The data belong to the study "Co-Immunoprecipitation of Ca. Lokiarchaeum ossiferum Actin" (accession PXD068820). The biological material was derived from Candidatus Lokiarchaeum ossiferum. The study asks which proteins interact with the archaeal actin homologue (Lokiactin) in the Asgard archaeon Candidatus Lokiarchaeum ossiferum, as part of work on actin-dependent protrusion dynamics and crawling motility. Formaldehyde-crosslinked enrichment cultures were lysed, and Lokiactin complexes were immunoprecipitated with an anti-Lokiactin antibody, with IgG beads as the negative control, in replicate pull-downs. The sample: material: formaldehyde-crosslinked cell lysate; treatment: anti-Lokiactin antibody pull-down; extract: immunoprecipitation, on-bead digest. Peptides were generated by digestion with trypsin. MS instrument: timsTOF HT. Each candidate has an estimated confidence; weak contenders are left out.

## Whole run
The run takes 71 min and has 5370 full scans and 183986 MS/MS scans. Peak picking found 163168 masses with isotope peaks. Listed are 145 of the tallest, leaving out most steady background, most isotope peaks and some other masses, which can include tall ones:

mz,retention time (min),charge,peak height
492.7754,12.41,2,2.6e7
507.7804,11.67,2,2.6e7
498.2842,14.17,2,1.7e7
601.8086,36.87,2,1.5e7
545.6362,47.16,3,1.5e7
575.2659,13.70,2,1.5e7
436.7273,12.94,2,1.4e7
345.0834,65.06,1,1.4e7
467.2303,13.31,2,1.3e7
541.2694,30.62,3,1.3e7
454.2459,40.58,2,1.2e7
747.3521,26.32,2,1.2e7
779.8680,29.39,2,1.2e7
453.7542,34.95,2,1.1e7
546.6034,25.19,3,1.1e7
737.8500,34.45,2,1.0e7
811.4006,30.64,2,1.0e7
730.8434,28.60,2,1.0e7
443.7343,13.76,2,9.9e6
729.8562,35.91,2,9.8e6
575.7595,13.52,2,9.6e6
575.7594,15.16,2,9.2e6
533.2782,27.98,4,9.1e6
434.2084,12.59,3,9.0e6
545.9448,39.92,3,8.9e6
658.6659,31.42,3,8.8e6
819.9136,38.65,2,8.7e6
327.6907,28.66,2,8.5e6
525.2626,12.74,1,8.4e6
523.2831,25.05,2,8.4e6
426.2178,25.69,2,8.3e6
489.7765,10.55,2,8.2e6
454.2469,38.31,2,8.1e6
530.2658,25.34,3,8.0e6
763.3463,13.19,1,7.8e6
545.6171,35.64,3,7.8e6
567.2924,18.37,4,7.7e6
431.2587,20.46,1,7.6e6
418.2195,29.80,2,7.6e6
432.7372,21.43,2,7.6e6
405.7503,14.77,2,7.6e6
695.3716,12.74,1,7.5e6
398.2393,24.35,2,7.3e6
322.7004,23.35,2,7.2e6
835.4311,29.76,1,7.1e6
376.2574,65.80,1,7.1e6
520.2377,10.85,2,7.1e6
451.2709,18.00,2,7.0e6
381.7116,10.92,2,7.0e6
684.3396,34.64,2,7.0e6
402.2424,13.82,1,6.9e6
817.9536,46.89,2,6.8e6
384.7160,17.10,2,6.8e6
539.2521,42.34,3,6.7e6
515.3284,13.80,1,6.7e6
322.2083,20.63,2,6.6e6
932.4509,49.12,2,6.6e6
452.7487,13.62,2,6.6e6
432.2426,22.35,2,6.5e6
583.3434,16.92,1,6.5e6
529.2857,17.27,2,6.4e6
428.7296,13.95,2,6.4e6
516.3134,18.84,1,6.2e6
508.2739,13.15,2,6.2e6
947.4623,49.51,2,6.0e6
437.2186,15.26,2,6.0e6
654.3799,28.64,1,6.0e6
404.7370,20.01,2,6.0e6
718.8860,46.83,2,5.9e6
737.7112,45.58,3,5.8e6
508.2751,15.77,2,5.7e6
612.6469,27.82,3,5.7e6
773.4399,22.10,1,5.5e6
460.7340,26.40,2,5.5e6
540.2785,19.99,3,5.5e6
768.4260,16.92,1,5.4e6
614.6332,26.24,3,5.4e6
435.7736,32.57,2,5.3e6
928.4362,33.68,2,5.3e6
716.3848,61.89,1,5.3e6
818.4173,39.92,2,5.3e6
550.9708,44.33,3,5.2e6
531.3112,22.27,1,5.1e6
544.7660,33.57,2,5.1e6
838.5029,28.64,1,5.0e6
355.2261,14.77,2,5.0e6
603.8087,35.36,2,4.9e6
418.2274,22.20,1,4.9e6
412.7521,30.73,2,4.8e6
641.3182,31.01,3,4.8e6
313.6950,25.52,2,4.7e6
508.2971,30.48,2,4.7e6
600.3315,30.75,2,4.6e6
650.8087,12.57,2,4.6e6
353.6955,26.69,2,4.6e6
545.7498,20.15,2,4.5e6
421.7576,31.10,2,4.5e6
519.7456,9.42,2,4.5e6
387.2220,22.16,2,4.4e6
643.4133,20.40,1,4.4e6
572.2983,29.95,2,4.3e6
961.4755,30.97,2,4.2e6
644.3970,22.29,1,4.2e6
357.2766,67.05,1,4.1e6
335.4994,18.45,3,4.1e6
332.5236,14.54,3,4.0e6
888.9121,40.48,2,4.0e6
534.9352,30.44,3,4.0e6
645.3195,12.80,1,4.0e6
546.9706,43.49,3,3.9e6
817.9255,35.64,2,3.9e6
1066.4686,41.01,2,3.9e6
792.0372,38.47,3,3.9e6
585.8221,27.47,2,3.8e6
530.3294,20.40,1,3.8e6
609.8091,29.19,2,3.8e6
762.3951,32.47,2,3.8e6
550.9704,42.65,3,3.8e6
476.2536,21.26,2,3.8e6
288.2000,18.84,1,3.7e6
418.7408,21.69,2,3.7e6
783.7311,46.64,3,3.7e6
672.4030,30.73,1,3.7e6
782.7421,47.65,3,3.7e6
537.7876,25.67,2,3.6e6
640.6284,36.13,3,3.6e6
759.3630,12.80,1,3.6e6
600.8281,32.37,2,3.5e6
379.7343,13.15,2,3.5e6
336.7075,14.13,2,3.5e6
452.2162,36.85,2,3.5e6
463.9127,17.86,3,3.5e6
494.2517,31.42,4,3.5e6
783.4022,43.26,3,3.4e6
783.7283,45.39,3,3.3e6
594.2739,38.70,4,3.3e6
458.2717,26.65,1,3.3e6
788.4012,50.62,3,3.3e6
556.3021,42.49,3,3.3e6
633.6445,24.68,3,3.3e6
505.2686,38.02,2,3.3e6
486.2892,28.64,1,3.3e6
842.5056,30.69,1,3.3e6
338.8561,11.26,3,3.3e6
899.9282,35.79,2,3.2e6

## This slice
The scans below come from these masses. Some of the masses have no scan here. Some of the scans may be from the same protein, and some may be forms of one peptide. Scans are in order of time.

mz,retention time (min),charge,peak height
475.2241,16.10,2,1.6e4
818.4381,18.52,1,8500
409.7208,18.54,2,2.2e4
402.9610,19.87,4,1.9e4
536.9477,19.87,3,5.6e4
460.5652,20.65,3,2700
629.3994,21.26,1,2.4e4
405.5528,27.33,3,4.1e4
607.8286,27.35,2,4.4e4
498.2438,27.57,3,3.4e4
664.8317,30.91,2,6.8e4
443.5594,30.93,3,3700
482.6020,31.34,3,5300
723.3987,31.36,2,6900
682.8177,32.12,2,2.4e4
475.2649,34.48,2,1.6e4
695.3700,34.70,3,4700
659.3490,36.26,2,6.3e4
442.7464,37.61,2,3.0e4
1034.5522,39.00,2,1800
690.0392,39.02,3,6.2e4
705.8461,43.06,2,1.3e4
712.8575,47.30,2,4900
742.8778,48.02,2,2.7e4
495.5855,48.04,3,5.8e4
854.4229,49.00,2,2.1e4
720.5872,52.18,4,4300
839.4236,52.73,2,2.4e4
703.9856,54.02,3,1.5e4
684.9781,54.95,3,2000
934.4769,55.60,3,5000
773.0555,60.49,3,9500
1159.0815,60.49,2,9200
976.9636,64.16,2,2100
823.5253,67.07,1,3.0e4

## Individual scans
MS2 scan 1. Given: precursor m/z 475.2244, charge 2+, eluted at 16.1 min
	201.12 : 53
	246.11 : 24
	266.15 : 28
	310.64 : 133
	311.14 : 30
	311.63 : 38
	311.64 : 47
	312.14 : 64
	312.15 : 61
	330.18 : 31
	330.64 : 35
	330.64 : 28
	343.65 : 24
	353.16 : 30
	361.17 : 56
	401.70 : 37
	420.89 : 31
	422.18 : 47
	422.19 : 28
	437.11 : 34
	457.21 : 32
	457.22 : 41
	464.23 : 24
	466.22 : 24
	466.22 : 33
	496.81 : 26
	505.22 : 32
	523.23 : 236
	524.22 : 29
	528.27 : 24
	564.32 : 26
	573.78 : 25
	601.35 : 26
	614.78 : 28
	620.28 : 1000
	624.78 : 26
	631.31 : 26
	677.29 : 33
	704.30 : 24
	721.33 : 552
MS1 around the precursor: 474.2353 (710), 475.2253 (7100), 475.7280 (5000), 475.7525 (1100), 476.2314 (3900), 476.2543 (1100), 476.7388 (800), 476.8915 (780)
Proposed sequence: EVTPTGSCR, firm, 99%
Protein: NAD(P)H-quinone oxidoreductase subunit I, chloroplastic (NEF87_001209, A0ABY6HR14)
Fragment matches: 201.12 a2; 246.11 internal TGS; 310.64 y6²⁺; 312.15 b3-H2O; 361.17 y7²⁺; 401.70 y8-H2O²⁺; 422.18 y4; 466.22 prec-H2O²⁺; 505.22 y5-H2O; 523.23 y5; 528.27 b5; 620.28 y6; 704.30 y7-NH3; 721.33 y7

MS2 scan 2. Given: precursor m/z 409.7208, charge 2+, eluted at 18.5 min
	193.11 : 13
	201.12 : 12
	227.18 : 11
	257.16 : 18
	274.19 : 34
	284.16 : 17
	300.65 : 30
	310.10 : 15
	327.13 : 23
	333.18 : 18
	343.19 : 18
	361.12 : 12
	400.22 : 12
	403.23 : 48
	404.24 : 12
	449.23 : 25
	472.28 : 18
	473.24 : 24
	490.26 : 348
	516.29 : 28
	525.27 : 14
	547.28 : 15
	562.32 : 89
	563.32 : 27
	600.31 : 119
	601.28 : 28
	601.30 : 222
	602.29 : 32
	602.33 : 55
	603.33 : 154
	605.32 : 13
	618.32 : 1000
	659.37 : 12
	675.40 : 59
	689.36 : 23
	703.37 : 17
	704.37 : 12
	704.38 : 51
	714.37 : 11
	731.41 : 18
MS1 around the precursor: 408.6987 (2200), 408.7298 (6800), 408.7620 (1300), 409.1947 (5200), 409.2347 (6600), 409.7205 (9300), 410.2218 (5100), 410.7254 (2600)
Proposed sequence: SIQSEVR, firm, 99%
Protein: NAD(P)H-quinone oxidoreductase subunit I, chloroplastic (NEF87_001209, A0ABY6HR14)
Fragment matches: 201.12 b2; 257.16 y2-NH3; 274.19 y2; 300.65 y5-H2O²⁺; 403.23 y3; 473.24 y4-NH3; 490.26 y4; 600.31 y5-H2O; 601.30 y5-NH3; 618.32 y5; 714.37 y6-NH3; 731.41 y6

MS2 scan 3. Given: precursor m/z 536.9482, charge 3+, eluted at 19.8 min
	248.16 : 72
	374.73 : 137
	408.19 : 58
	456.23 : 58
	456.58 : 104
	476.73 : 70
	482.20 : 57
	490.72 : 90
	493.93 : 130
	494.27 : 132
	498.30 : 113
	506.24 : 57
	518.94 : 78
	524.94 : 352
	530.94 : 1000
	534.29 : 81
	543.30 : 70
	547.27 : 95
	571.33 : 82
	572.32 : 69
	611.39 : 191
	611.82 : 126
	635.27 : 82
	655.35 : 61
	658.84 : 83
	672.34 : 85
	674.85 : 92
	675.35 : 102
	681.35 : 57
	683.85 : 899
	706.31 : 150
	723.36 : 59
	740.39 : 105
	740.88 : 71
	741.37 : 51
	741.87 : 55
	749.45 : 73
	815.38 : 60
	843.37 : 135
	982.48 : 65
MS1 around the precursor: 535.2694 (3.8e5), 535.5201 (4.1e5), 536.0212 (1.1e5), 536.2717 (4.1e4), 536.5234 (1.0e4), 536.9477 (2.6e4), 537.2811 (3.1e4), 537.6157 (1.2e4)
Proposed sequence: ELGSHEAHHLLHTK, firm, 99%
Protein: NAD(P)H-quinone oxidoreductase subunit I, chloroplastic (NEF87_001209, A0ABY6HR14)
Fragment matches: 374.73 y6²⁺; 490.72 b9-H2O²⁺; 493.93 y13³⁺; 494.27 y13³⁺ M+1; 498.30 y4; 506.24 b5-H2O; 530.94 prec-H2O³⁺; 534.29 y9-H2O²⁺; 543.30 y9²⁺; 611.39 y5; 611.82 y10²⁺; 635.27 b6-H2O; 655.35 y11²⁺; 672.34 b12-H2O²⁺; 674.85 y12-H2O²⁺; 675.35 y12-H2O²⁺ M+1; 683.85 y12²⁺; 706.31 b7-H2O; 740.39 y13²⁺; 843.37 b8-H2O

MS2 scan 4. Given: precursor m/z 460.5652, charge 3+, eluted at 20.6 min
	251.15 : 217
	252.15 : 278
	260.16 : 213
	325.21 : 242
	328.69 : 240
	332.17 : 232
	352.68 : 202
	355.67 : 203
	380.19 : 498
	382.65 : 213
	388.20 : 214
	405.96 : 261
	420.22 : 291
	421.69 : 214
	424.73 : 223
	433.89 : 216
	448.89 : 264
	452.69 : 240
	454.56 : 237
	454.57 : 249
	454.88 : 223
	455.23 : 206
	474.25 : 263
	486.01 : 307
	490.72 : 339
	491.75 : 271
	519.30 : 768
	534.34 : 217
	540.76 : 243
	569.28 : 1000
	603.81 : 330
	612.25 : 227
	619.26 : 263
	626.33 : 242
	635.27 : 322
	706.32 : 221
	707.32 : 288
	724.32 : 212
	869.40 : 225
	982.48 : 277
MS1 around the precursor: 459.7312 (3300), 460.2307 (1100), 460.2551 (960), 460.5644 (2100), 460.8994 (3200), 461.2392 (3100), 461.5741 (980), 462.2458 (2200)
Proposed sequence: ELGSHEAHHLLH, tentative, 60%
Protein: NAD(P)H-quinone oxidoreductase subunit I, chloroplastic (NEF87_001209, A0ABY6HR14), if the peptide is right
Fragment matches: 260.16 y4²⁺; 328.69 y5²⁺; 454.56 prec-H2O³⁺; 490.72 b9-H2O²⁺; 519.30 y4; 569.28 y10²⁺; 603.81 b11-H2O²⁺; 635.27 b6-H2O; 706.32 b7-H2O; 724.32 b7

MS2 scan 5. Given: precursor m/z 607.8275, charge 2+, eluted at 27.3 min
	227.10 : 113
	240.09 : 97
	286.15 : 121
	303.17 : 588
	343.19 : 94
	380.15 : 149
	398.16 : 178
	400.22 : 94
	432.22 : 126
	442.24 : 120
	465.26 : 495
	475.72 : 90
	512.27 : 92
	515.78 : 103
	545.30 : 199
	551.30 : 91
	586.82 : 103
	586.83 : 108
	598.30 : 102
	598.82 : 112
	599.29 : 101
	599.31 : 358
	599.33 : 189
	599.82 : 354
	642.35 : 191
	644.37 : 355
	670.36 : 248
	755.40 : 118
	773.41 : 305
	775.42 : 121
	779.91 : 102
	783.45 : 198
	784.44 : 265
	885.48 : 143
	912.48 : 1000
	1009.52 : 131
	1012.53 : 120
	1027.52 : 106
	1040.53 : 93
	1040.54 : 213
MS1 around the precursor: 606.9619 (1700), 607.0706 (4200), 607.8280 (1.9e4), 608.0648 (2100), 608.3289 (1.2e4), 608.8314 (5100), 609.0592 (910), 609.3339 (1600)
Proposed sequence: GLDREVLEQR, firm, 99%
Protein: NAD(P)H-quinone oxidoreductase subunit I, chloroplastic (NEF87_001209, A0ABY6HR14)
Fragment matches: 286.15 y2-NH3; 303.17 y2; 432.22 y3; 442.24 b4; 465.26 y7²⁺; 545.30 y4; 598.82 prec-H2O²⁺; 599.31 prec-NH3²⁺; 642.35 a6; 644.37 y5; 670.36 b6; 755.40 y6-H2O; 773.41 y6; 783.45 b7; 912.48 b8; 1027.52 y8-NH3; 1040.54 b9

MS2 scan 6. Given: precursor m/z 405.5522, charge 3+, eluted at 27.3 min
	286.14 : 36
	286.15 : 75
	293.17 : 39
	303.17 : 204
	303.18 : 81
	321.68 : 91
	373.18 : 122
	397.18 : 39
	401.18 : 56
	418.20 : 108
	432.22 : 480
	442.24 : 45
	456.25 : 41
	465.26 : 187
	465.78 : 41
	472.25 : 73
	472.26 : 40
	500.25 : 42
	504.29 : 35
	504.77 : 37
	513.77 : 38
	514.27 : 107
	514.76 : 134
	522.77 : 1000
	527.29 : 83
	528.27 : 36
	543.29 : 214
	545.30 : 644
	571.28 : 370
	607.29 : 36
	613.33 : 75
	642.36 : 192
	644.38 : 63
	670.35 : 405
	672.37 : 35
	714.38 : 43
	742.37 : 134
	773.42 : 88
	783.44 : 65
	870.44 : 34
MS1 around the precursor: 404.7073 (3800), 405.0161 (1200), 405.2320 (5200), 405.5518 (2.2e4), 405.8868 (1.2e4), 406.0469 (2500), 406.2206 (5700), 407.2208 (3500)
The same neutral mass as scan 5, in a different charge state and at about the same time. The peaks in common include scan 5's b4, b6, b7, y3, y4, y5, y6 and y7²⁺.
Proposed sequence: GLDREVLEQR, firm, 99%
Protein: NAD(P)H-quinone oxidoreductase subunit I, chloroplastic (NEF87_001209, A0ABY6HR14)
Fragment matches: 286.14 b3; 286.15 b5²⁺; 303.18 y2; 401.18 internal DRE; 432.22 y3; 442.24 b4; 456.25 y7-H2O²⁺; 465.26 y7²⁺; 500.25 internal DREV; 513.77 y8-H2O²⁺; 522.77 y8²⁺; 527.29 y4-H2O; 528.27 y4-NH3; 543.29 a5; 545.30 y4; 571.28 b5; 642.36 a6; 644.38 y5; 670.35 b6; 773.42 y6; 783.44 b7

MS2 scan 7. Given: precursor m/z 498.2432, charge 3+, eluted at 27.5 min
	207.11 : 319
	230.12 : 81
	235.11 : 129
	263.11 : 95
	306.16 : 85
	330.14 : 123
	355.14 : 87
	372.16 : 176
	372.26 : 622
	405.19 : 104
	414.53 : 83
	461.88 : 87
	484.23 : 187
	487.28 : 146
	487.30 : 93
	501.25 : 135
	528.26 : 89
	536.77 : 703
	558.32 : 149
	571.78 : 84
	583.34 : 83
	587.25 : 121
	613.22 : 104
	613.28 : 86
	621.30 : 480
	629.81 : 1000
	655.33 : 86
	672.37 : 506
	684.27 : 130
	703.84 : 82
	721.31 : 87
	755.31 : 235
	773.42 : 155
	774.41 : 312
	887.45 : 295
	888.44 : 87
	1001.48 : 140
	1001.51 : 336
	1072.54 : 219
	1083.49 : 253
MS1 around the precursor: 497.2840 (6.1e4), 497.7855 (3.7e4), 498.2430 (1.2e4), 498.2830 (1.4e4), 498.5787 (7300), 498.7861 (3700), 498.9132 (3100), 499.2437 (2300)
Proposed sequence: SFWANNTNADPKK, firm, 99%
Protein: NAD(P)H-quinone oxidoreductase subunit I, chloroplastic (NEF87_001209, A0ABY6HR14)
Fragment matches: 207.11 a2; 235.11 b2; 330.14 internal NNT; 372.16 internal WAN; 372.26 y3; 405.19 internal FWA; 501.25 y9²⁺; 528.26 y10-NH3²⁺; 536.77 y10²⁺; 558.32 y5; 621.30 y11-NH3²⁺; 629.81 y11²⁺; 672.37 y6; 773.42 y7; 887.45 y8; 1001.51 y9; 1072.54 y10

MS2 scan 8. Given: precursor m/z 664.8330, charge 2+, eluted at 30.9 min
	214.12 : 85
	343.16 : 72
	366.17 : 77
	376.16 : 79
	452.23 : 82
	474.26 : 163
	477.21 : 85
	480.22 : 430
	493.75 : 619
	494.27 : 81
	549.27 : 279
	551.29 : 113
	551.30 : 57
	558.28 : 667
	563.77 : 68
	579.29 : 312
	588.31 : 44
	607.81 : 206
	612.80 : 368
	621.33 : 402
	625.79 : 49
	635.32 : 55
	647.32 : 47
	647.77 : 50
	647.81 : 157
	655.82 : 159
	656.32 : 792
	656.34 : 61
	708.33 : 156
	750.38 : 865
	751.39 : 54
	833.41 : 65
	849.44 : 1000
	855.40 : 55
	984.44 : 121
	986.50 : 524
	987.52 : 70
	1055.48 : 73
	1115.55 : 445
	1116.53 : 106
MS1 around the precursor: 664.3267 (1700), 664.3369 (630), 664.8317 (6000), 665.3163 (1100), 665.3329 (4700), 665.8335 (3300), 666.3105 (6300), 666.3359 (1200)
Proposed sequence: NVEHVEFEAVR, firm, 99%
Protein: NAD(P)H-quinone oxidoreductase subunit I, chloroplastic (NEF87_001209, A0ABY6HR14)
Fragment matches: 214.12 b2; 343.16 b3; 452.23 a4; 474.26 y4; 480.22 b4; 493.75 y8²⁺; 549.27 y9-H2O²⁺; 551.29 a5; 558.28 y9²⁺; 579.29 b5; 607.81 y10²⁺; 621.33 y5; 655.82 prec-H2O²⁺; 656.32 prec-NH3²⁺; 708.33 b6; 750.38 y6; 849.44 y7; 855.40 b7; 984.44 b8; 986.50 y8; 1055.48 b9; 1115.55 y9

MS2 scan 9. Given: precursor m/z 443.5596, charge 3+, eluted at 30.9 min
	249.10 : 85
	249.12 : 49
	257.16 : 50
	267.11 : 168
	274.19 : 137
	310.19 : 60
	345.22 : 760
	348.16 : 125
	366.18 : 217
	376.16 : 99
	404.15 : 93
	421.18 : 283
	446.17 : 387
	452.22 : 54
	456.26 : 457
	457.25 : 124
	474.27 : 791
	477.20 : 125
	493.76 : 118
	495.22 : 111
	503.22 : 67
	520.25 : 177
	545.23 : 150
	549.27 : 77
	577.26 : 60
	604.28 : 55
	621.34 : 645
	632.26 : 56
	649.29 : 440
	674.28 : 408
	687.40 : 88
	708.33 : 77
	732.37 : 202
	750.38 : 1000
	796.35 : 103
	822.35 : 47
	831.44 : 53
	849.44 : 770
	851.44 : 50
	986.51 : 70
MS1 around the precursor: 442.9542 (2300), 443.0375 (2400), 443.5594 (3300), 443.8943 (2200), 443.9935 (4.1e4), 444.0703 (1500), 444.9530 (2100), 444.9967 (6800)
The same neutral mass as scan 8, at another charge and at about the same time. Shared peaks include scan 8's b6, y4, y5, y6, y7, y8 and y8²⁺.
Proposed sequence: NVEHVEFEAVR, firm, 99%
Protein: NAD(P)H-quinone oxidoreductase subunit I, chloroplastic (NEF87_001209, A0ABY6HR14)
Fragment matches: 249.10 internal EH-H2O; 257.16 y2-NH3; 267.11 internal EH; 274.19 y2; 345.22 y3; 366.18 internal VEH; 456.26 y4-H2O; 474.27 y4; 493.76 y8²⁺; 495.22 internal EHVE; 549.27 y9-H2O²⁺; 621.34 y5; 708.33 b6; 732.37 y6-H2O; 750.38 y6; 831.44 y7-H2O; 849.44 y7; 986.51 y8

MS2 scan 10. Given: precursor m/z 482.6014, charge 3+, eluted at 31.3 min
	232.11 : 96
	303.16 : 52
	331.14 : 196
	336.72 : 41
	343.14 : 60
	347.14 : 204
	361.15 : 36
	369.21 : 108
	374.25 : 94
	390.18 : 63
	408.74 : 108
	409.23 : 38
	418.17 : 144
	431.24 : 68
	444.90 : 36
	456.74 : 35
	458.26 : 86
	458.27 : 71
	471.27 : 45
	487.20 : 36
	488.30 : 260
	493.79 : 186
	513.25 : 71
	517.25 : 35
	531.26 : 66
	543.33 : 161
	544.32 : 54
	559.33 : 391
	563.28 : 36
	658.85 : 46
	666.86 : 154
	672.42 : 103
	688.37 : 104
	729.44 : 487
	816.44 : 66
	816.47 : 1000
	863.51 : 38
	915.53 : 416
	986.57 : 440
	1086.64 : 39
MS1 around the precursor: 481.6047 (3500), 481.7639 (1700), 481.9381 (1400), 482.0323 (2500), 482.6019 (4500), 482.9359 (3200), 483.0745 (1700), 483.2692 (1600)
Proposed sequence: LSC[Carbamidomethyl]VAVSGLANARK, firm, 99%
Protein: NAD(P)H-quinone oxidoreductase subunit I, chloroplastic (NEF87_001209, A0ABY6HR14)
Fragment matches: 331.14 internal C[Carbamidomethyl]VA; 343.14 b3-H2O; 347.14 internal SC[Carbamidomethyl]V; 361.15 b3; 374.25 y3; 408.74 y8²⁺; 418.17 internal SC[Carbamidomethyl]VA; 458.27 y9²⁺; 471.27 y4-NH3; 488.30 y4; 493.79 y10²⁺; 513.25 b5-H2O; 531.26 b5; 543.33 y11²⁺; 559.33 y5; 666.86 y13²⁺; 672.42 y6; 729.44 y7; 816.47 y8; 915.53 y9; 986.57 y10

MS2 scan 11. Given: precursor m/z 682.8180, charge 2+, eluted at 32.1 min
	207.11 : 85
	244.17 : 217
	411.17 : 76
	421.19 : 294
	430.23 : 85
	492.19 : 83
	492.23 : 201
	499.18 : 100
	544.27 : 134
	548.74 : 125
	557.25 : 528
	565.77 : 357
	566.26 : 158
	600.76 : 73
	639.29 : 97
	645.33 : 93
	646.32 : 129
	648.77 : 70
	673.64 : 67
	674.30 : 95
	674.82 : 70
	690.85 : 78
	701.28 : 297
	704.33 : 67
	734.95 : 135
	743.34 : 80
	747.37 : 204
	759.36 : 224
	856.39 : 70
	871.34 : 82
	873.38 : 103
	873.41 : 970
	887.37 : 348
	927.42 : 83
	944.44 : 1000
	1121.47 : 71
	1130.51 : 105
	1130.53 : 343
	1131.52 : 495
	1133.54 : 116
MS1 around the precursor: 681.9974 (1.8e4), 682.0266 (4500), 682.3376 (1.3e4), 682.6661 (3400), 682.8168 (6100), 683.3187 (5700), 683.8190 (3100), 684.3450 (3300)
Relative to scan 7, this peptide measures about 128.09 Da lighter. Moved by the same mass: scan 7's y3 to 244.17 (y2 here), y5 to 430.23 (y4 here), y6 to 544.27 (y5 here), y7 to 645.33 (y6 here), y8 to 759.36 (y7 here).
Proposed sequence: SFWANNTNADPK, firm, 99%
Protein: NAD(P)H-quinone oxidoreductase subunit I, chloroplastic (NEF87_001209, A0ABY6HR14)
Fragment matches: 207.11 a2; 244.17 y2; 421.19 b3; 430.23 y4; 492.23 b4; 544.27 y5; 557.25 y10-NH3²⁺; 565.77 y10²⁺; 639.29 y11²⁺; 645.33 y6; 674.30 prec-NH3²⁺; 759.36 y7; 856.39 y8-NH3; 873.41 y8; 927.42 y9-NH3; 944.44 y9; 1121.47 b10; 1130.53 y10

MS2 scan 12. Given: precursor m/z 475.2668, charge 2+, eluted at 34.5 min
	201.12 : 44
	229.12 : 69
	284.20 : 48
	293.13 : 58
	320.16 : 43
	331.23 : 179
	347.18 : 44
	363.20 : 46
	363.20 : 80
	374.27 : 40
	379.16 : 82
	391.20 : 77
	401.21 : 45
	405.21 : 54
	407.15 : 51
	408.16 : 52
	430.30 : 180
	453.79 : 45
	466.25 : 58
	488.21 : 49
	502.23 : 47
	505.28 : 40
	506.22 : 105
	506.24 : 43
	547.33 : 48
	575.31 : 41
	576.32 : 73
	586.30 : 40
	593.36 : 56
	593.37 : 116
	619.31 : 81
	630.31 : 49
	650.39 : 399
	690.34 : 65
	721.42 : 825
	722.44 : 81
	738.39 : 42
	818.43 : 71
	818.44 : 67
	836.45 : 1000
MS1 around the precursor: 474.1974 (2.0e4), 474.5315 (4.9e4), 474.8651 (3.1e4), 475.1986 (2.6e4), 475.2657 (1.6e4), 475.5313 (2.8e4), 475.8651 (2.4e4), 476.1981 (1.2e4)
Proposed sequence: not identified

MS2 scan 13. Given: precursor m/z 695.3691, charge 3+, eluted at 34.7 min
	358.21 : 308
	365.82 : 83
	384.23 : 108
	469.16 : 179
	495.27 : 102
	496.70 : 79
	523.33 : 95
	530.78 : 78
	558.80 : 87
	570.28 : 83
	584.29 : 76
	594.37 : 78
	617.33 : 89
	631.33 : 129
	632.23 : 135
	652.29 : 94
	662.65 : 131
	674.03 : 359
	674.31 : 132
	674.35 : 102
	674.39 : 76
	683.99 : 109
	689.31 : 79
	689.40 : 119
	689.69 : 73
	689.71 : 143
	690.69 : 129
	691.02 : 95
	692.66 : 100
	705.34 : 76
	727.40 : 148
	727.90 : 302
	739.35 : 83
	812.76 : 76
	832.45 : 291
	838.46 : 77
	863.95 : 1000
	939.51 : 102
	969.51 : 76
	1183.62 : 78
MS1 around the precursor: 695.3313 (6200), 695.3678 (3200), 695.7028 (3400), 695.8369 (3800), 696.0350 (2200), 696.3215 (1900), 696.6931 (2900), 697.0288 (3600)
Proposed sequence: RINPLDQTSM[Oxidation]ALVRDPNK, tentative, 60%
Protein: NAD(P)H-quinone oxidoreductase subunit I, chloroplastic (NEF87_001209, A0ABY6HR14), if the peptide is right
Fragment matches: 358.21 y3; 384.23 b3; 594.37 b5; 674.03 prec-CH4SO³⁺; 689.69 prec-NH3³⁺; 863.95 b15²⁺; 969.51 b17²⁺

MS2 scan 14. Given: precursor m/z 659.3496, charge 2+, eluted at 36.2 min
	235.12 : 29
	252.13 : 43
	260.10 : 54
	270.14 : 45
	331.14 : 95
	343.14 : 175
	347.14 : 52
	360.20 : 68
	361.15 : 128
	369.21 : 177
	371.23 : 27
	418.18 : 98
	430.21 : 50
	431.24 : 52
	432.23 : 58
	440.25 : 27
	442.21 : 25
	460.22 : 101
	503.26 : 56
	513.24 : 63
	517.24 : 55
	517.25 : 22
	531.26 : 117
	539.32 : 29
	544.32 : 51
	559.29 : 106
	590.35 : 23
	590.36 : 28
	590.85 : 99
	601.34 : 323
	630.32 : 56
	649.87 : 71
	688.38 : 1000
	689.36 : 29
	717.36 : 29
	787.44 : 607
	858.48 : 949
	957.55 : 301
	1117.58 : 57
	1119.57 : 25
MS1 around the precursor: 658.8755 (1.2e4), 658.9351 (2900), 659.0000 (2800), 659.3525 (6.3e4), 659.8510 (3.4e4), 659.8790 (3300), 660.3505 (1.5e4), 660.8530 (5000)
Compared with scan 10, the neutral mass is about 128.10 Da lighter. Recurring here: that scan's b3 and b5. Moved by the same mass: scan 10's y4 to 360.20 (y3 here), y5 to 431.24 (y4 here), y6 to 544.32 (y5 here), y7 to 601.34 (y6 here), y8 to 688.38 (y7 here).
Proposed sequence: LSC[Carbamidomethyl]VAVSGLANAR, firm, 99%
Protein: NAD(P)H-quinone oxidoreductase subunit I, chloroplastic (NEF87_001209, A0ABY6HR14)
Fragment matches: 331.14 internal C[Carbamidomethyl]VA; 343.14 b3-H2O; 347.14 internal SC[Carbamidomethyl]V; 360.20 y3; 361.15 b3; 418.18 internal SC[Carbamidomethyl]VA; 430.21 internal C[Carbamidomethyl]VAV; 431.24 y4; 442.21 b4-H2O; 460.22 b4; 503.26 a5; 531.26 b5; 544.32 y5; 559.29 y11²⁺; 601.34 y6; 630.32 b6; 688.38 y7; 717.36 b7; 787.44 y8; 858.48 y9; 957.55 y10; 1117.58 y11

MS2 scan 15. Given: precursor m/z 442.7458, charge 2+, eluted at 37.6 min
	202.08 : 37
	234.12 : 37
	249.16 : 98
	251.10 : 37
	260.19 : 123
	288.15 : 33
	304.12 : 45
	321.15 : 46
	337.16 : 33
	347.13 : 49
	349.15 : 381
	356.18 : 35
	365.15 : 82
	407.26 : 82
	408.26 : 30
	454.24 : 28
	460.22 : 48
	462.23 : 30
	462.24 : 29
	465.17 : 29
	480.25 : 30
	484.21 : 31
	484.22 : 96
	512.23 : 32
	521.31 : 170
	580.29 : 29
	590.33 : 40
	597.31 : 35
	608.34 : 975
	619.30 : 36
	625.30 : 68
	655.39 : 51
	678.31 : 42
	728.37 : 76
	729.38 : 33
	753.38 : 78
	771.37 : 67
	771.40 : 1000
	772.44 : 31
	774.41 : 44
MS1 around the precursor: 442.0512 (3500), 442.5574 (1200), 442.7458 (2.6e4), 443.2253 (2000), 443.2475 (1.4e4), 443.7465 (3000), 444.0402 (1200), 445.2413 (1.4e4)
Proposed sequence: LYSNFLK, firm, 99%
Protein: NAD(P)H-quinone oxidoreductase subunit I, chloroplastic (NEF87_001209, A0ABY6HR14)
Fragment matches: 202.08 internal SN; 249.16 a2; 251.10 internal YS; 349.15 internal SNF; 407.26 y3; 460.22 b4-H2O; 462.24 internal SNFL; 521.31 y4; 590.33 y5-H2O; 608.34 y5; 625.30 b5; 771.40 y6

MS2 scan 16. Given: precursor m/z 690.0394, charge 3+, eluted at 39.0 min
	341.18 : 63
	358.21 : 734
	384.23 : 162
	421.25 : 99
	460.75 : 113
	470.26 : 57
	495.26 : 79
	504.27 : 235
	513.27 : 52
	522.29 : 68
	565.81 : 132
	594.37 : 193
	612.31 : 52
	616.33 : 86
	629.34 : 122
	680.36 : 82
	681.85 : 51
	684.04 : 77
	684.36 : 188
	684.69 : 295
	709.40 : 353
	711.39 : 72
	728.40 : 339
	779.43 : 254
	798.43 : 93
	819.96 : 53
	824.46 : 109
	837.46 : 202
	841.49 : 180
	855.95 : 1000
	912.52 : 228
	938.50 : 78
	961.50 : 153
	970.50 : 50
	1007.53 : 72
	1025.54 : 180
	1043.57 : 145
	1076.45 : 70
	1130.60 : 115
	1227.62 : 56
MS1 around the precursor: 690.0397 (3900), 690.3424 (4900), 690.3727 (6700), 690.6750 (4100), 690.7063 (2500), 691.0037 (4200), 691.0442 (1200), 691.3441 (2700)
Proposed sequence: RINPLDQTSMALVRDPNK, firm, 99%
Protein: NAD(P)H-quinone oxidoreductase subunit I, chloroplastic (NEF87_001209, A0ABY6HR14)
Fragment matches: 341.18 y3-NH3; 358.21 y3; 384.23 b3; 421.25 y7²⁺; 460.75 b8-H2O²⁺; 504.27 b9-H2O²⁺; 513.27 b9²⁺; 522.29 y9²⁺; 565.81 y10²⁺; 594.37 b5; 612.31 y5-NH3; 616.33 y11²⁺; 629.34 y5; 680.36 y12²⁺; 684.04 prec-H2O³⁺; 684.36 prec-NH3³⁺; 684.69 prec-NH3³⁺ M+1; 709.40 b6; 711.39 y6-NH3; 728.40 y6; 798.43 b14²⁺; 824.46 y7-NH3; 837.46 b7; 841.49 y7; 855.95 b15²⁺; 912.52 y8; 938.50 b8; 961.50 b17²⁺; 1007.53 b9-H2O; 1025.54 b9; 1043.57 y9; 1130.60 y10; 1227.62 b11

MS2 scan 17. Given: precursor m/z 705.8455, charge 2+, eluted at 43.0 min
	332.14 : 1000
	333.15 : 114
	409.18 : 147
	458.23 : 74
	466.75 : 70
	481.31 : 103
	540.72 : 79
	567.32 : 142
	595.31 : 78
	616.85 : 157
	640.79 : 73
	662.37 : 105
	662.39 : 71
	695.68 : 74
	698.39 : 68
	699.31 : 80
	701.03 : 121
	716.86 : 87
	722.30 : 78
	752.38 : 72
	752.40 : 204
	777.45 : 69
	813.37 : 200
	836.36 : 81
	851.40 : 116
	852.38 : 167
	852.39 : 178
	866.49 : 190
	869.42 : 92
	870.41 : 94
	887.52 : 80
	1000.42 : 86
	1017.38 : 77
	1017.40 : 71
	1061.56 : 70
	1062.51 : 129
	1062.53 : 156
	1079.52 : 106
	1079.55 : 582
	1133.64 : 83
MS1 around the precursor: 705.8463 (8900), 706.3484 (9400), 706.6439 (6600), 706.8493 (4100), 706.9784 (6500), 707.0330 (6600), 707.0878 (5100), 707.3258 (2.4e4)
Proposed sequence: GLGLDNNNAPIPTD, tentative, 60%
Protein: RING-type domain-containing protein (NEF87_002665, A0ABY6HS92), if the peptide is right
Fragment matches: 332.14 y3; 595.31 y6-H2O; 851.40 b9-H2O; 852.38 b9-NH3; 869.42 b9; 870.41 b9 M+1; 1062.51 b11-NH3; 1079.55 b11

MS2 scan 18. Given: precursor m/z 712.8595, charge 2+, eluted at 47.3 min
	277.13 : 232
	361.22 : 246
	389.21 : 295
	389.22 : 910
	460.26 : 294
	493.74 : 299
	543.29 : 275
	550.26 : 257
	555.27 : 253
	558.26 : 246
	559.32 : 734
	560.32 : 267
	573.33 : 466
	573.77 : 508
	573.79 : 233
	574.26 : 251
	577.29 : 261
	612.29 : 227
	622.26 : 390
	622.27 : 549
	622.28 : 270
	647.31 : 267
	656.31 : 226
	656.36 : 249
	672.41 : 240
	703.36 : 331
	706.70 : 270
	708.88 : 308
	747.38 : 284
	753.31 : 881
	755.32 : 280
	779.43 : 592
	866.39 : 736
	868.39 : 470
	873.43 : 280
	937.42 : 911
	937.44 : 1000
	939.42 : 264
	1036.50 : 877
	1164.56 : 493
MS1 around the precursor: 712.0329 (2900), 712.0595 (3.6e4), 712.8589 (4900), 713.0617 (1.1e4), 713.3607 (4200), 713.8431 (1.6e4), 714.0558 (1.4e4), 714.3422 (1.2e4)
Proposed sequence: IFQVAIMPC[Carbamidomethyl]M[Oxidation]AK, firm, 98%
Protein: NAD(P)H-quinone oxidoreductase subunit I, chloroplastic (NEF87_001209, A0ABY6HR14)
Fragment matches: 361.22 a3; 389.22 b3; 559.32 b5; 574.26 y10-NH3²⁺; 622.27 y5; 656.31 y11²⁺; 672.41 b6; 753.31 y6; 866.39 y7; 873.43 y8-CH4SO; 937.44 y8; 1036.50 y9; 1164.56 y10

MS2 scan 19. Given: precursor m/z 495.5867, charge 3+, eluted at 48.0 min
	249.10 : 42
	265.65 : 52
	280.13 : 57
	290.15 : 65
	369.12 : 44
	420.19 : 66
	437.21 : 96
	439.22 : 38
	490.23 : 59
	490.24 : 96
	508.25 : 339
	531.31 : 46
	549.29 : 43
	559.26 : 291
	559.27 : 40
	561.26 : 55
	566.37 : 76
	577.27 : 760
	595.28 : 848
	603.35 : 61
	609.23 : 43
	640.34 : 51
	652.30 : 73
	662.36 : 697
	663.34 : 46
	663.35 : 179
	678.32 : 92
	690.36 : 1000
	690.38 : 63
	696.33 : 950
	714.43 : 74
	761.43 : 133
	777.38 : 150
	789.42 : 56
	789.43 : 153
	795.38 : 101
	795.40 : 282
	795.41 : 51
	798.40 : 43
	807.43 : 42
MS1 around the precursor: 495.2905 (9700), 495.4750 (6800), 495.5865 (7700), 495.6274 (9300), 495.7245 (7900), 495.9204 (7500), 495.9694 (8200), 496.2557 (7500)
Proposed sequence: RGFESIVTSAFDR, firm, 99%
Protein: NAD(P)H-quinone oxidoreductase subunit I, chloroplastic (NEF87_001209, A0ABY6HR14)
Fragment matches: 290.15 y2; 420.19 y3-NH3; 437.21 y3; 490.24 b4; 508.25 y4; 559.26 b5-H2O; 577.27 b5; 595.28 y5; 662.36 a6; 678.32 y6-H2O; 690.36 b6; 696.33 y6; 761.43 a7; 777.38 y7-H2O; 789.43 b7; 795.40 y7

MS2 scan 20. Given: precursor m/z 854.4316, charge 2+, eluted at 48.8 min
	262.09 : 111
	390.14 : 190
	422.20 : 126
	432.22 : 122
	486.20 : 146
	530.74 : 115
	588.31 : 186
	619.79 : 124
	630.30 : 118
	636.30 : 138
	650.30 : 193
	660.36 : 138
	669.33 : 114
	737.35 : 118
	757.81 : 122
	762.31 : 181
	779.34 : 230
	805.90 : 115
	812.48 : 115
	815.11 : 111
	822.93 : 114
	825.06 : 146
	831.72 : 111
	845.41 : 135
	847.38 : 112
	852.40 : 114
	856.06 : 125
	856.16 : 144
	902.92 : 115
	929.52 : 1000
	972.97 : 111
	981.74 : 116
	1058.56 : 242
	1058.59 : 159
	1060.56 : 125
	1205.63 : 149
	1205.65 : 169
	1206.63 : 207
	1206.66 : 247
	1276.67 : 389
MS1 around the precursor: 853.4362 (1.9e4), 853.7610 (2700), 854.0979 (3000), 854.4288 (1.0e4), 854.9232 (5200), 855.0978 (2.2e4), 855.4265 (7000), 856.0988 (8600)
Proposed sequence: GNM[Oxidation]LAFEPTLEIQTK, good, 90%
Protein: TIGR00266 family protein (NEF87_002052, A0ABY6HQK7)
Fragment matches: 486.20 b5-NH3; 650.30 b6; 762.31 b7-NH3; 779.34 b7; 929.52 y8; 1058.56 y9; 1205.63 y10; 1206.63 y10 M+1; 1276.67 y11

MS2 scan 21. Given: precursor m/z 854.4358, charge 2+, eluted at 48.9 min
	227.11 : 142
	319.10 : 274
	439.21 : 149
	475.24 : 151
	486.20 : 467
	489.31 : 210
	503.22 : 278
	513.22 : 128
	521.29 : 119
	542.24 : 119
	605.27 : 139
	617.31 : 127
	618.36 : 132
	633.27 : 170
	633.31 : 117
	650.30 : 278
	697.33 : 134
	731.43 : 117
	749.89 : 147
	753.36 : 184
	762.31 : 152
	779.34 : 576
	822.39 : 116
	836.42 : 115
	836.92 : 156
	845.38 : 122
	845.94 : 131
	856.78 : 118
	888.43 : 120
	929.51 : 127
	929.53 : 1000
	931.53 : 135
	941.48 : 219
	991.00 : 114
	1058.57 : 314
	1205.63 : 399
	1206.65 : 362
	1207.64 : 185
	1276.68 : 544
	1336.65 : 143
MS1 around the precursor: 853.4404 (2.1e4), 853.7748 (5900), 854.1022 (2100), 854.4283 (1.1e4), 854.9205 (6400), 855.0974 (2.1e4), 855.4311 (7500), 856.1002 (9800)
Same precursor as scan 20 and at about the same time. Recurring here: scan 20's b6, b7, y8, y9, y10 and y11.
Proposed sequence: GNM[Oxidation]LAFEPTLEIQTK, firm, 99%
Protein: TIGR00266 family protein (NEF87_002052, A0ABY6HQK7)
Fragment matches: 319.10 b3; 486.20 b5-NH3; 489.31 y4; 503.22 b5; 521.29 y9-NH3²⁺; 633.27 b6-NH3; 650.30 b6; 731.43 y6; 762.31 b7-NH3; 779.34 b7; 845.94 prec-NH3²⁺; 929.53 y8; 1058.57 y9; 1205.63 y10; 1276.68 y11

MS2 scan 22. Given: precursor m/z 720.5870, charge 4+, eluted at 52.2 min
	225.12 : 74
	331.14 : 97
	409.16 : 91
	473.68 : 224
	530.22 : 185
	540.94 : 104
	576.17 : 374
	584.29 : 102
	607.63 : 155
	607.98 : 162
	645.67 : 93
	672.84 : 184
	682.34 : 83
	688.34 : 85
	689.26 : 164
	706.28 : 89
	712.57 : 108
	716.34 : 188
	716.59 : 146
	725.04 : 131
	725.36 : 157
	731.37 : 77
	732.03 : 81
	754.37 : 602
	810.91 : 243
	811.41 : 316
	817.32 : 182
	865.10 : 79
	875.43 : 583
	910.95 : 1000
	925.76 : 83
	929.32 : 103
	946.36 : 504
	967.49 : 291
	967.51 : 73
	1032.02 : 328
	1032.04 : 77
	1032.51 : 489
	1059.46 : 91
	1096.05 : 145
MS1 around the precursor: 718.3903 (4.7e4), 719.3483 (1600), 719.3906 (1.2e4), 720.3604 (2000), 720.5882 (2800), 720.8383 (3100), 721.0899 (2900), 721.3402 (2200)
Proposed sequence: NGDC[Carbamidomethyl]ELQELAEIYEIRDHQFQGSK, good, 90%
Protein: NAD(P)H-quinone oxidoreductase subunit I, chloroplastic (NEF87_001209, A0ABY6HR14)
Fragment matches: 540.94 y13³⁺; 576.17 b5; 607.63 y15³⁺; 672.84 y11²⁺; 688.34 y17³⁺; 689.26 b6; 716.34 prec-NH3⁴⁺; 716.59 prec-NH3⁴⁺ M+1; 754.37 y12²⁺; 810.91 y13²⁺; 811.41 y13²⁺ M+1; 817.32 b7; 875.43 y14²⁺; 910.95 y15²⁺; 929.32 b8-NH3; 946.36 b8; 967.49 y16²⁺; 1032.02 y17²⁺; 1032.51 y17²⁺ M+1; 1059.46 b9; 1096.05 y18²⁺

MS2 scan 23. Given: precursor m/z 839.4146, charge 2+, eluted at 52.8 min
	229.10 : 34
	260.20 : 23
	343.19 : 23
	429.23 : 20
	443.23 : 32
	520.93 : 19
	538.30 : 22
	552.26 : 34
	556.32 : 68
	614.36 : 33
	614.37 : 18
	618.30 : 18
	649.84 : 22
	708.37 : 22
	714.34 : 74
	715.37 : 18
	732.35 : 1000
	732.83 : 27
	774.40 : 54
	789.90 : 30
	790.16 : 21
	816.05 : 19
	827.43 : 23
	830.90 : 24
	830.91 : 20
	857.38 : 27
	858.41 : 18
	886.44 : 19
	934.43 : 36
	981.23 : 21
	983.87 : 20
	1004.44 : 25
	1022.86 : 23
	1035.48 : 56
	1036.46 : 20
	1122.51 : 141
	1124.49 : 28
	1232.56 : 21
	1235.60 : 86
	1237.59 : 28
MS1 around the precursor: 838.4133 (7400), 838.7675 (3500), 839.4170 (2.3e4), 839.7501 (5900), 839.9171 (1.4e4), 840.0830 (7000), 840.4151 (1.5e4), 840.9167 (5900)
Proposed sequence: TLPMISTC[Carbamidomethyl]C[Carbamidomethyl]PAWIK, firm, 99%
Protein: NAD(P)H-quinone oxidoreductase subunit I, chloroplastic (NEF87_001209, A0ABY6HR14)
Fragment matches: 260.20 y2; 443.23 b4; 538.30 b5-H2O; 556.32 b5; 614.37 y5; 618.30 y10²⁺; 732.35 y12²⁺; 774.40 y6; 830.90 prec-NH3²⁺; 934.43 y7; 1035.48 y8; 1122.51 y9; 1232.56 b11; 1235.60 y10

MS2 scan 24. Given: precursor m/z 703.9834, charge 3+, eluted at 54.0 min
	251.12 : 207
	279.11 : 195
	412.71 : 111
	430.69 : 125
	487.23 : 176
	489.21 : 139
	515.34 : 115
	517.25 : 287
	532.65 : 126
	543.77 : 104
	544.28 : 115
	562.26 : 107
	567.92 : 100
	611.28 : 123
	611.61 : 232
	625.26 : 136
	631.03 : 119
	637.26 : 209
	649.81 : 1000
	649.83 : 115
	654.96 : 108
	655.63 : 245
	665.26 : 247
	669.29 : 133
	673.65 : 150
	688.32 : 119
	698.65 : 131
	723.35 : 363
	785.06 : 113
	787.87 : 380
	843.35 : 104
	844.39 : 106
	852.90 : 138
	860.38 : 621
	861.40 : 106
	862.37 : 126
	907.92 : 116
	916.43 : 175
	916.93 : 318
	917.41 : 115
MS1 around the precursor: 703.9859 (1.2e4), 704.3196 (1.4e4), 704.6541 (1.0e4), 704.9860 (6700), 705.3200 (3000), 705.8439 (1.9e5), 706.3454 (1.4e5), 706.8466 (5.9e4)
Proposed sequence: FMEQEFPDLIPHMSTC[Carbamidomethyl]K, good, 90%
Protein: NAD(P)H-quinone oxidoreductase subunit I, chloroplastic (NEF87_001209, A0ABY6HR14)
Fragment matches: 251.12 a2; 279.11 b2; 430.69 y7²⁺; 487.23 y8²⁺; 543.77 y9²⁺; 544.28 y9²⁺ M+1; 611.28 y15³⁺; 611.61 y15³⁺ M+1; 637.26 a5; 649.81 y11²⁺; 654.96 y16³⁺; 665.26 b5; 723.35 y12²⁺; 787.87 y13²⁺; 843.35 y7-NH3; 860.38 y7; 907.92 y15-NH3²⁺; 916.43 y15²⁺; 916.93 y15²⁺ M+1

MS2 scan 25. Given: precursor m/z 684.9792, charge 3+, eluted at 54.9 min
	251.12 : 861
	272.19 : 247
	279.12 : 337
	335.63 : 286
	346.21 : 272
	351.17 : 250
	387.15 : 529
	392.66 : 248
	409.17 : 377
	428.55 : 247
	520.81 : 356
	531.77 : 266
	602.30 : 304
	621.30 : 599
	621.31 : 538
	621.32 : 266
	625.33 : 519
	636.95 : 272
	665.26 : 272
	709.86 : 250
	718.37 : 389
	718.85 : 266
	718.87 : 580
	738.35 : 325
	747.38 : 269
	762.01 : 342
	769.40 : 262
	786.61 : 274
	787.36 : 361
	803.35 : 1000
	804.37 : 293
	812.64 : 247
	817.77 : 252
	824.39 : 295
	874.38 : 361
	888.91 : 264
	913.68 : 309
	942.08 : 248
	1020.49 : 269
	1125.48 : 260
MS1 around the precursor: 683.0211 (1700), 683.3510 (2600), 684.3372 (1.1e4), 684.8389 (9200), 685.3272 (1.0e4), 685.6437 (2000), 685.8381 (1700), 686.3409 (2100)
Compared with scan 24, the neutral mass is about 57.01 Da lighter. Shared peaks include scan 24's b5. Moved by the same mass, divided by the ion's charge: that scan's y7 to 803.35, y11²⁺ to 621.30.
Proposed sequence: FMEQEFPDLIPHMSTCK, good, 85%
Protein: NAD(P)H-quinone oxidoreductase subunit I, chloroplastic (NEF87_001209, A0ABY6HR14)
Fragment matches: 251.12 a2; 351.17 y3; 387.15 internal EQE; 621.30 y11²⁺; 665.26 b5; 803.35 y7

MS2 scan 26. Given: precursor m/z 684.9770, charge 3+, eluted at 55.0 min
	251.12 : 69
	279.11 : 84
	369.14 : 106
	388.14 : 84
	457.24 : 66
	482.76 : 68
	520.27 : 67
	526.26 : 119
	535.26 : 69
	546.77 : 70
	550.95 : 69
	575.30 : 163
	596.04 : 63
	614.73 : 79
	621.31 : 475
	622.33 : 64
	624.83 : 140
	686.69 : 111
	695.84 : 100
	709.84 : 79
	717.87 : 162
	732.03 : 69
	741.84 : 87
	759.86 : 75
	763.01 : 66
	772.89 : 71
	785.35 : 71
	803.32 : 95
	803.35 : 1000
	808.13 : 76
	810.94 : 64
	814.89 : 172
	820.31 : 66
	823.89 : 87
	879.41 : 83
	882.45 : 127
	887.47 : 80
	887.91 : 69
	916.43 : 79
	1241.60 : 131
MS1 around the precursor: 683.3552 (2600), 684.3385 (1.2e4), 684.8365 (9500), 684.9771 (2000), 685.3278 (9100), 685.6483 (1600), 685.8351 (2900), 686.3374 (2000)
Relative to scan 24, the neutral mass is about 57.02 Da lighter. Moved by the same mass, divided by the ion's charge: that scan's y7 to 803.35, y11²⁺ to 621.31, y15²⁺ to 887.91.
Proposed sequence: FMEQEFPDLIPHMSTCK, good, 90%
Protein: NAD(P)H-quinone oxidoreductase subunit I, chloroplastic (NEF87_001209, A0ABY6HR14)
Fragment matches: 251.12 a2; 621.31 y11²⁺; 785.35 y7-H2O; 803.35 y7; 814.89 y14-NH3²⁺; 879.41 y15-NH3²⁺; 887.91 y15²⁺; 916.43 y8; 1241.60 y11

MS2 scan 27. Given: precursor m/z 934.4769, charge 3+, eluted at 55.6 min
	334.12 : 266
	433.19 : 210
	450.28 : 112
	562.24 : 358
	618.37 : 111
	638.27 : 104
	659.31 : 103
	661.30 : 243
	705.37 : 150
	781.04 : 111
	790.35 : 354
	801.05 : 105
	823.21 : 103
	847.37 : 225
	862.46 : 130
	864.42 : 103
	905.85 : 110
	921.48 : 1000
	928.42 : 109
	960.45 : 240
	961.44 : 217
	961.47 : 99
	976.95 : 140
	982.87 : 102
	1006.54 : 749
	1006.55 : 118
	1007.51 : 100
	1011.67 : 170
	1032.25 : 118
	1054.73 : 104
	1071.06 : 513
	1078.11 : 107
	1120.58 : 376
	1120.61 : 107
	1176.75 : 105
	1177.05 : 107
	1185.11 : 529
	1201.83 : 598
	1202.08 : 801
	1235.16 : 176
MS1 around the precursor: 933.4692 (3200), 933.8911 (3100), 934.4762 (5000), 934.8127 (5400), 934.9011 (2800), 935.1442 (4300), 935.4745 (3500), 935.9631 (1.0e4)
Proposed sequence: MCVVEVEGIPRPVPACSTAVSDGMIIK, good, 90%
Protein: NAD(P)H-quinone oxidoreductase subunit I, chloroplastic (NEF87_001209, A0ABY6HR14)
Fragment matches: 334.12 b3; 433.19 b4; 562.24 b5; 618.37 internal PRPVPA; 661.30 b6; 705.37 b13²⁺; 790.35 b7; 847.37 b8; 862.46 y8; 921.48 y18²⁺; 960.45 b9; 961.47 b19-H2O²⁺; 1006.54 y20²⁺; 1071.06 y21²⁺; 1120.58 y22²⁺; 1185.11 y23²⁺

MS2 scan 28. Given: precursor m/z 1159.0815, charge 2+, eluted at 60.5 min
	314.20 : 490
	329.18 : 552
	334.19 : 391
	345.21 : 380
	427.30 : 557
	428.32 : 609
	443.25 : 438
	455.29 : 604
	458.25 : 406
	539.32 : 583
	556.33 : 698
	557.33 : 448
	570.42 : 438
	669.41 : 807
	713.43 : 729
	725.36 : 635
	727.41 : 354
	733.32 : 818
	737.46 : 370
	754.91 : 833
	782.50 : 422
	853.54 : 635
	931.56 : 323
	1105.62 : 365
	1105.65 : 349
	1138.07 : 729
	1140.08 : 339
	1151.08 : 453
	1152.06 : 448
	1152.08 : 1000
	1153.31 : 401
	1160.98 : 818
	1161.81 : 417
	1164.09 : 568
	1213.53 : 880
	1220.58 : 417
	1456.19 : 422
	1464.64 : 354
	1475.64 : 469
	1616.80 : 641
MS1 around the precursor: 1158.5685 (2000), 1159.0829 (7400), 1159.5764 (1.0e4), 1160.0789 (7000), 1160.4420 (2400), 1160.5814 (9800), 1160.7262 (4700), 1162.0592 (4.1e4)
Proposed sequence: TIVELLIANHPMDC[Carbamidomethyl]LYC[Carbamidomethyl]VR, good, 90%
Protein: NAD(P)H-quinone oxidoreductase subunit I, chloroplastic (NEF87_001209, A0ABY6HR14)
Fragment matches: 314.20 b3; 443.25 b4; 556.33 b5; 669.41 b6; 782.50 b7; 853.54 b8; 1213.53 y9; 1464.64 y11

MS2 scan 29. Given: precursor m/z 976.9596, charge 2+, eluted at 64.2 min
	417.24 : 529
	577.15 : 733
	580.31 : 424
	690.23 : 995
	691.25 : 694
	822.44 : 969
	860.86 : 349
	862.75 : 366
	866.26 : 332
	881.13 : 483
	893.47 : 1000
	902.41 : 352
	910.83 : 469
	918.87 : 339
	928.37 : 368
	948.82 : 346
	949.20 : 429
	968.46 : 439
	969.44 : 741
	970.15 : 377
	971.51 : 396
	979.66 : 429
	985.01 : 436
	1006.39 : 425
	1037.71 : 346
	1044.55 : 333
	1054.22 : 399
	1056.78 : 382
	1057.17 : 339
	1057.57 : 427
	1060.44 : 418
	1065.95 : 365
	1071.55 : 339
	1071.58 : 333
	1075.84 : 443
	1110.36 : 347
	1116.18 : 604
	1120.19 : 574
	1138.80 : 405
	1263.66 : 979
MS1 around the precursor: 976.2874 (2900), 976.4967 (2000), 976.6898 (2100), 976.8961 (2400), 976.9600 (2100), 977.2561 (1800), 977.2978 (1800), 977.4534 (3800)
Proposed sequence: N[Deamidated]GDC[Carbamidomethyl]ELQELAEIYEIR, tentative, 50%
Protein: NAD(P)H-quinone oxidoreductase subunit I, chloroplastic (NEF87_001209, A0ABY6HR14), if the peptide is right
Fragment matches: 417.24 y3; 577.15 b5; 580.31 y4; 690.23 b6; 822.44 y6; 893.47 y7; 1060.44 b9; 1263.66 y10

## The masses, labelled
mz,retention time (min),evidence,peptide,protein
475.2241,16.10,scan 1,EVTPTGSCR,"NAD(P)H-quinone oxidoreductase subunit I, chloroplastic (A0ABY6HR14)"
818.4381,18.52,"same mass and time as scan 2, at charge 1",SIQSEVR,"NAD(P)H-quinone oxidoreductase subunit I, chloroplastic (A0ABY6HR14)"
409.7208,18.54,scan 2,SIQSEVR,"NAD(P)H-quinone oxidoreductase subunit I, chloroplastic (A0ABY6HR14)"
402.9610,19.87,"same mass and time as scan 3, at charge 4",ELGSHEAHHLLHTK,"NAD(P)H-quinone oxidoreductase subunit I, chloroplastic (A0ABY6HR14)"
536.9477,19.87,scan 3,ELGSHEAHHLLHTK,"NAD(P)H-quinone oxidoreductase subunit I, chloroplastic (A0ABY6HR14)"
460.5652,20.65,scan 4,ELGSHEAHHLLH (uncertain),"NAD(P)H-quinone oxidoreductase subunit I, chloroplastic (A0ABY6HR14), if the peptide is right"
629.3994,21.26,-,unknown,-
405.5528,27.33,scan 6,GLDREVLEQR,"NAD(P)H-quinone oxidoreductase subunit I, chloroplastic (A0ABY6HR14)"
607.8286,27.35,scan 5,GLDREVLEQR,"NAD(P)H-quinone oxidoreductase subunit I, chloroplastic (A0ABY6HR14)"
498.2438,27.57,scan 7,SFWANNTNADPKK,"NAD(P)H-quinone oxidoreductase subunit I, chloroplastic (A0ABY6HR14)"
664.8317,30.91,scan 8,NVEHVEFEAVR,"NAD(P)H-quinone oxidoreductase subunit I, chloroplastic (A0ABY6HR14)"
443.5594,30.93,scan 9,NVEHVEFEAVR,"NAD(P)H-quinone oxidoreductase subunit I, chloroplastic (A0ABY6HR14)"
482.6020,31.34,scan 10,LSC[Carbamidomethyl]VAVSGLANARK,"NAD(P)H-quinone oxidoreductase subunit I, chloroplastic (A0ABY6HR14)"
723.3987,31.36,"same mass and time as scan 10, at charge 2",LSC[Carbamidomethyl]VAVSGLANARK,"NAD(P)H-quinone oxidoreductase subunit I, chloroplastic (A0ABY6HR14)"
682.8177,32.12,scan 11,SFWANNTNADPK,"NAD(P)H-quinone oxidoreductase subunit I, chloroplastic (A0ABY6HR14)"
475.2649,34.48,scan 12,unknown,-
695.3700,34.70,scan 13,RINPLDQTSM[Oxidation]ALVRDPNK (uncertain),"NAD(P)H-quinone oxidoreductase subunit I, chloroplastic (A0ABY6HR14), if the peptide is right"
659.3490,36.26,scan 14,LSC[Carbamidomethyl]VAVSGLANAR,"NAD(P)H-quinone oxidoreductase subunit I, chloroplastic (A0ABY6HR14)"
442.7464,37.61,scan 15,LYSNFLK,"NAD(P)H-quinone oxidoreductase subunit I, chloroplastic (A0ABY6HR14)"
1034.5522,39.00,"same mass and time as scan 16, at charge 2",RINPLDQTSMALVRDPNK,"NAD(P)H-quinone oxidoreductase subunit I, chloroplastic (A0ABY6HR14)"
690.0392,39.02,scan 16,RINPLDQTSMALVRDPNK,"NAD(P)H-quinone oxidoreductase subunit I, chloroplastic (A0ABY6HR14)"
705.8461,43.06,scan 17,GLGLDNNNAPIPTD (uncertain),"RING-type domain-containing protein (A0ABY6HS92), if the peptide is right"
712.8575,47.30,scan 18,IFQVAIMPC[Carbamidomethyl]M[Oxidation]AK,"NAD(P)H-quinone oxidoreductase subunit I, chloroplastic (A0ABY6HR14)"
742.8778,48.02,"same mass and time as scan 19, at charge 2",RGFESIVTSAFDR,"NAD(P)H-quinone oxidoreductase subunit I, chloroplastic (A0ABY6HR14)"
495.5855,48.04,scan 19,RGFESIVTSAFDR,"NAD(P)H-quinone oxidoreductase subunit I, chloroplastic (A0ABY6HR14)"
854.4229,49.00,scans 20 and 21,GNM[Oxidation]LAFEPTLEIQTK,TIGR00266 family protein (A0ABY6HQK7)
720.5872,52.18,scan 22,NGDC[Carbamidomethyl]ELQELAEIYEIRDHQFQGSK,"NAD(P)H-quinone oxidoreductase subunit I, chloroplastic (A0ABY6HR14)"
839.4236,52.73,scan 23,TLPMISTC[Carbamidomethyl]C[Carbamidomethyl]PAWIK,"NAD(P)H-quinone oxidoreductase subunit I, chloroplastic (A0ABY6HR14)"
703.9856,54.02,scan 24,FMEQEFPDLIPHMSTC[Carbamidomethyl]K,"NAD(P)H-quinone oxidoreductase subunit I, chloroplastic (A0ABY6HR14)"
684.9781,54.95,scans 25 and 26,FMEQEFPDLIPHMSTCK,"NAD(P)H-quinone oxidoreductase subunit I, chloroplastic (A0ABY6HR14)"
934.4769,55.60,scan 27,MCVVEVEGIPRPVPACSTAVSDGMIIK,"NAD(P)H-quinone oxidoreductase subunit I, chloroplastic (A0ABY6HR14)"
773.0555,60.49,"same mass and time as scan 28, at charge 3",TIVELLIANHPMDC[Carbamidomethyl]LYC[Carbamidomethyl]VR,"NAD(P)H-quinone oxidoreductase subunit I, chloroplastic (A0ABY6HR14)"
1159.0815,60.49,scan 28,TIVELLIANHPMDC[Carbamidomethyl]LYC[Carbamidomethyl]VR,"NAD(P)H-quinone oxidoreductase subunit I, chloroplastic (A0ABY6HR14)"
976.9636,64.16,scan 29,N[Deamidated]GDC[Carbamidomethyl]ELQELAEIYEIR (only a guess),"NAD(P)H-quinone oxidoreductase subunit I, chloroplastic (A0ABY6HR14), if the peptide is right"
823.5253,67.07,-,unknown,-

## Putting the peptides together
- Scans 1, 2, 3, 5, 6, 7, 8, 9, 10, 11, 14, 15, 16, 18, 19, 22, 23, 24, 25, 26, 27 and 28: 18 peptides of NAD(P)H-quinone oxidoreductase subunit I, chloroplastic (NEF87_001209, A0ABY6HR14). These scans cover residues 40-75, 87-147, 172-184, 210-216, 293-323, 335-359, 440-450, 468-481, 515-524 and 549-569 of its 579 residues. Scans 4, 13 and 29 may belong here too.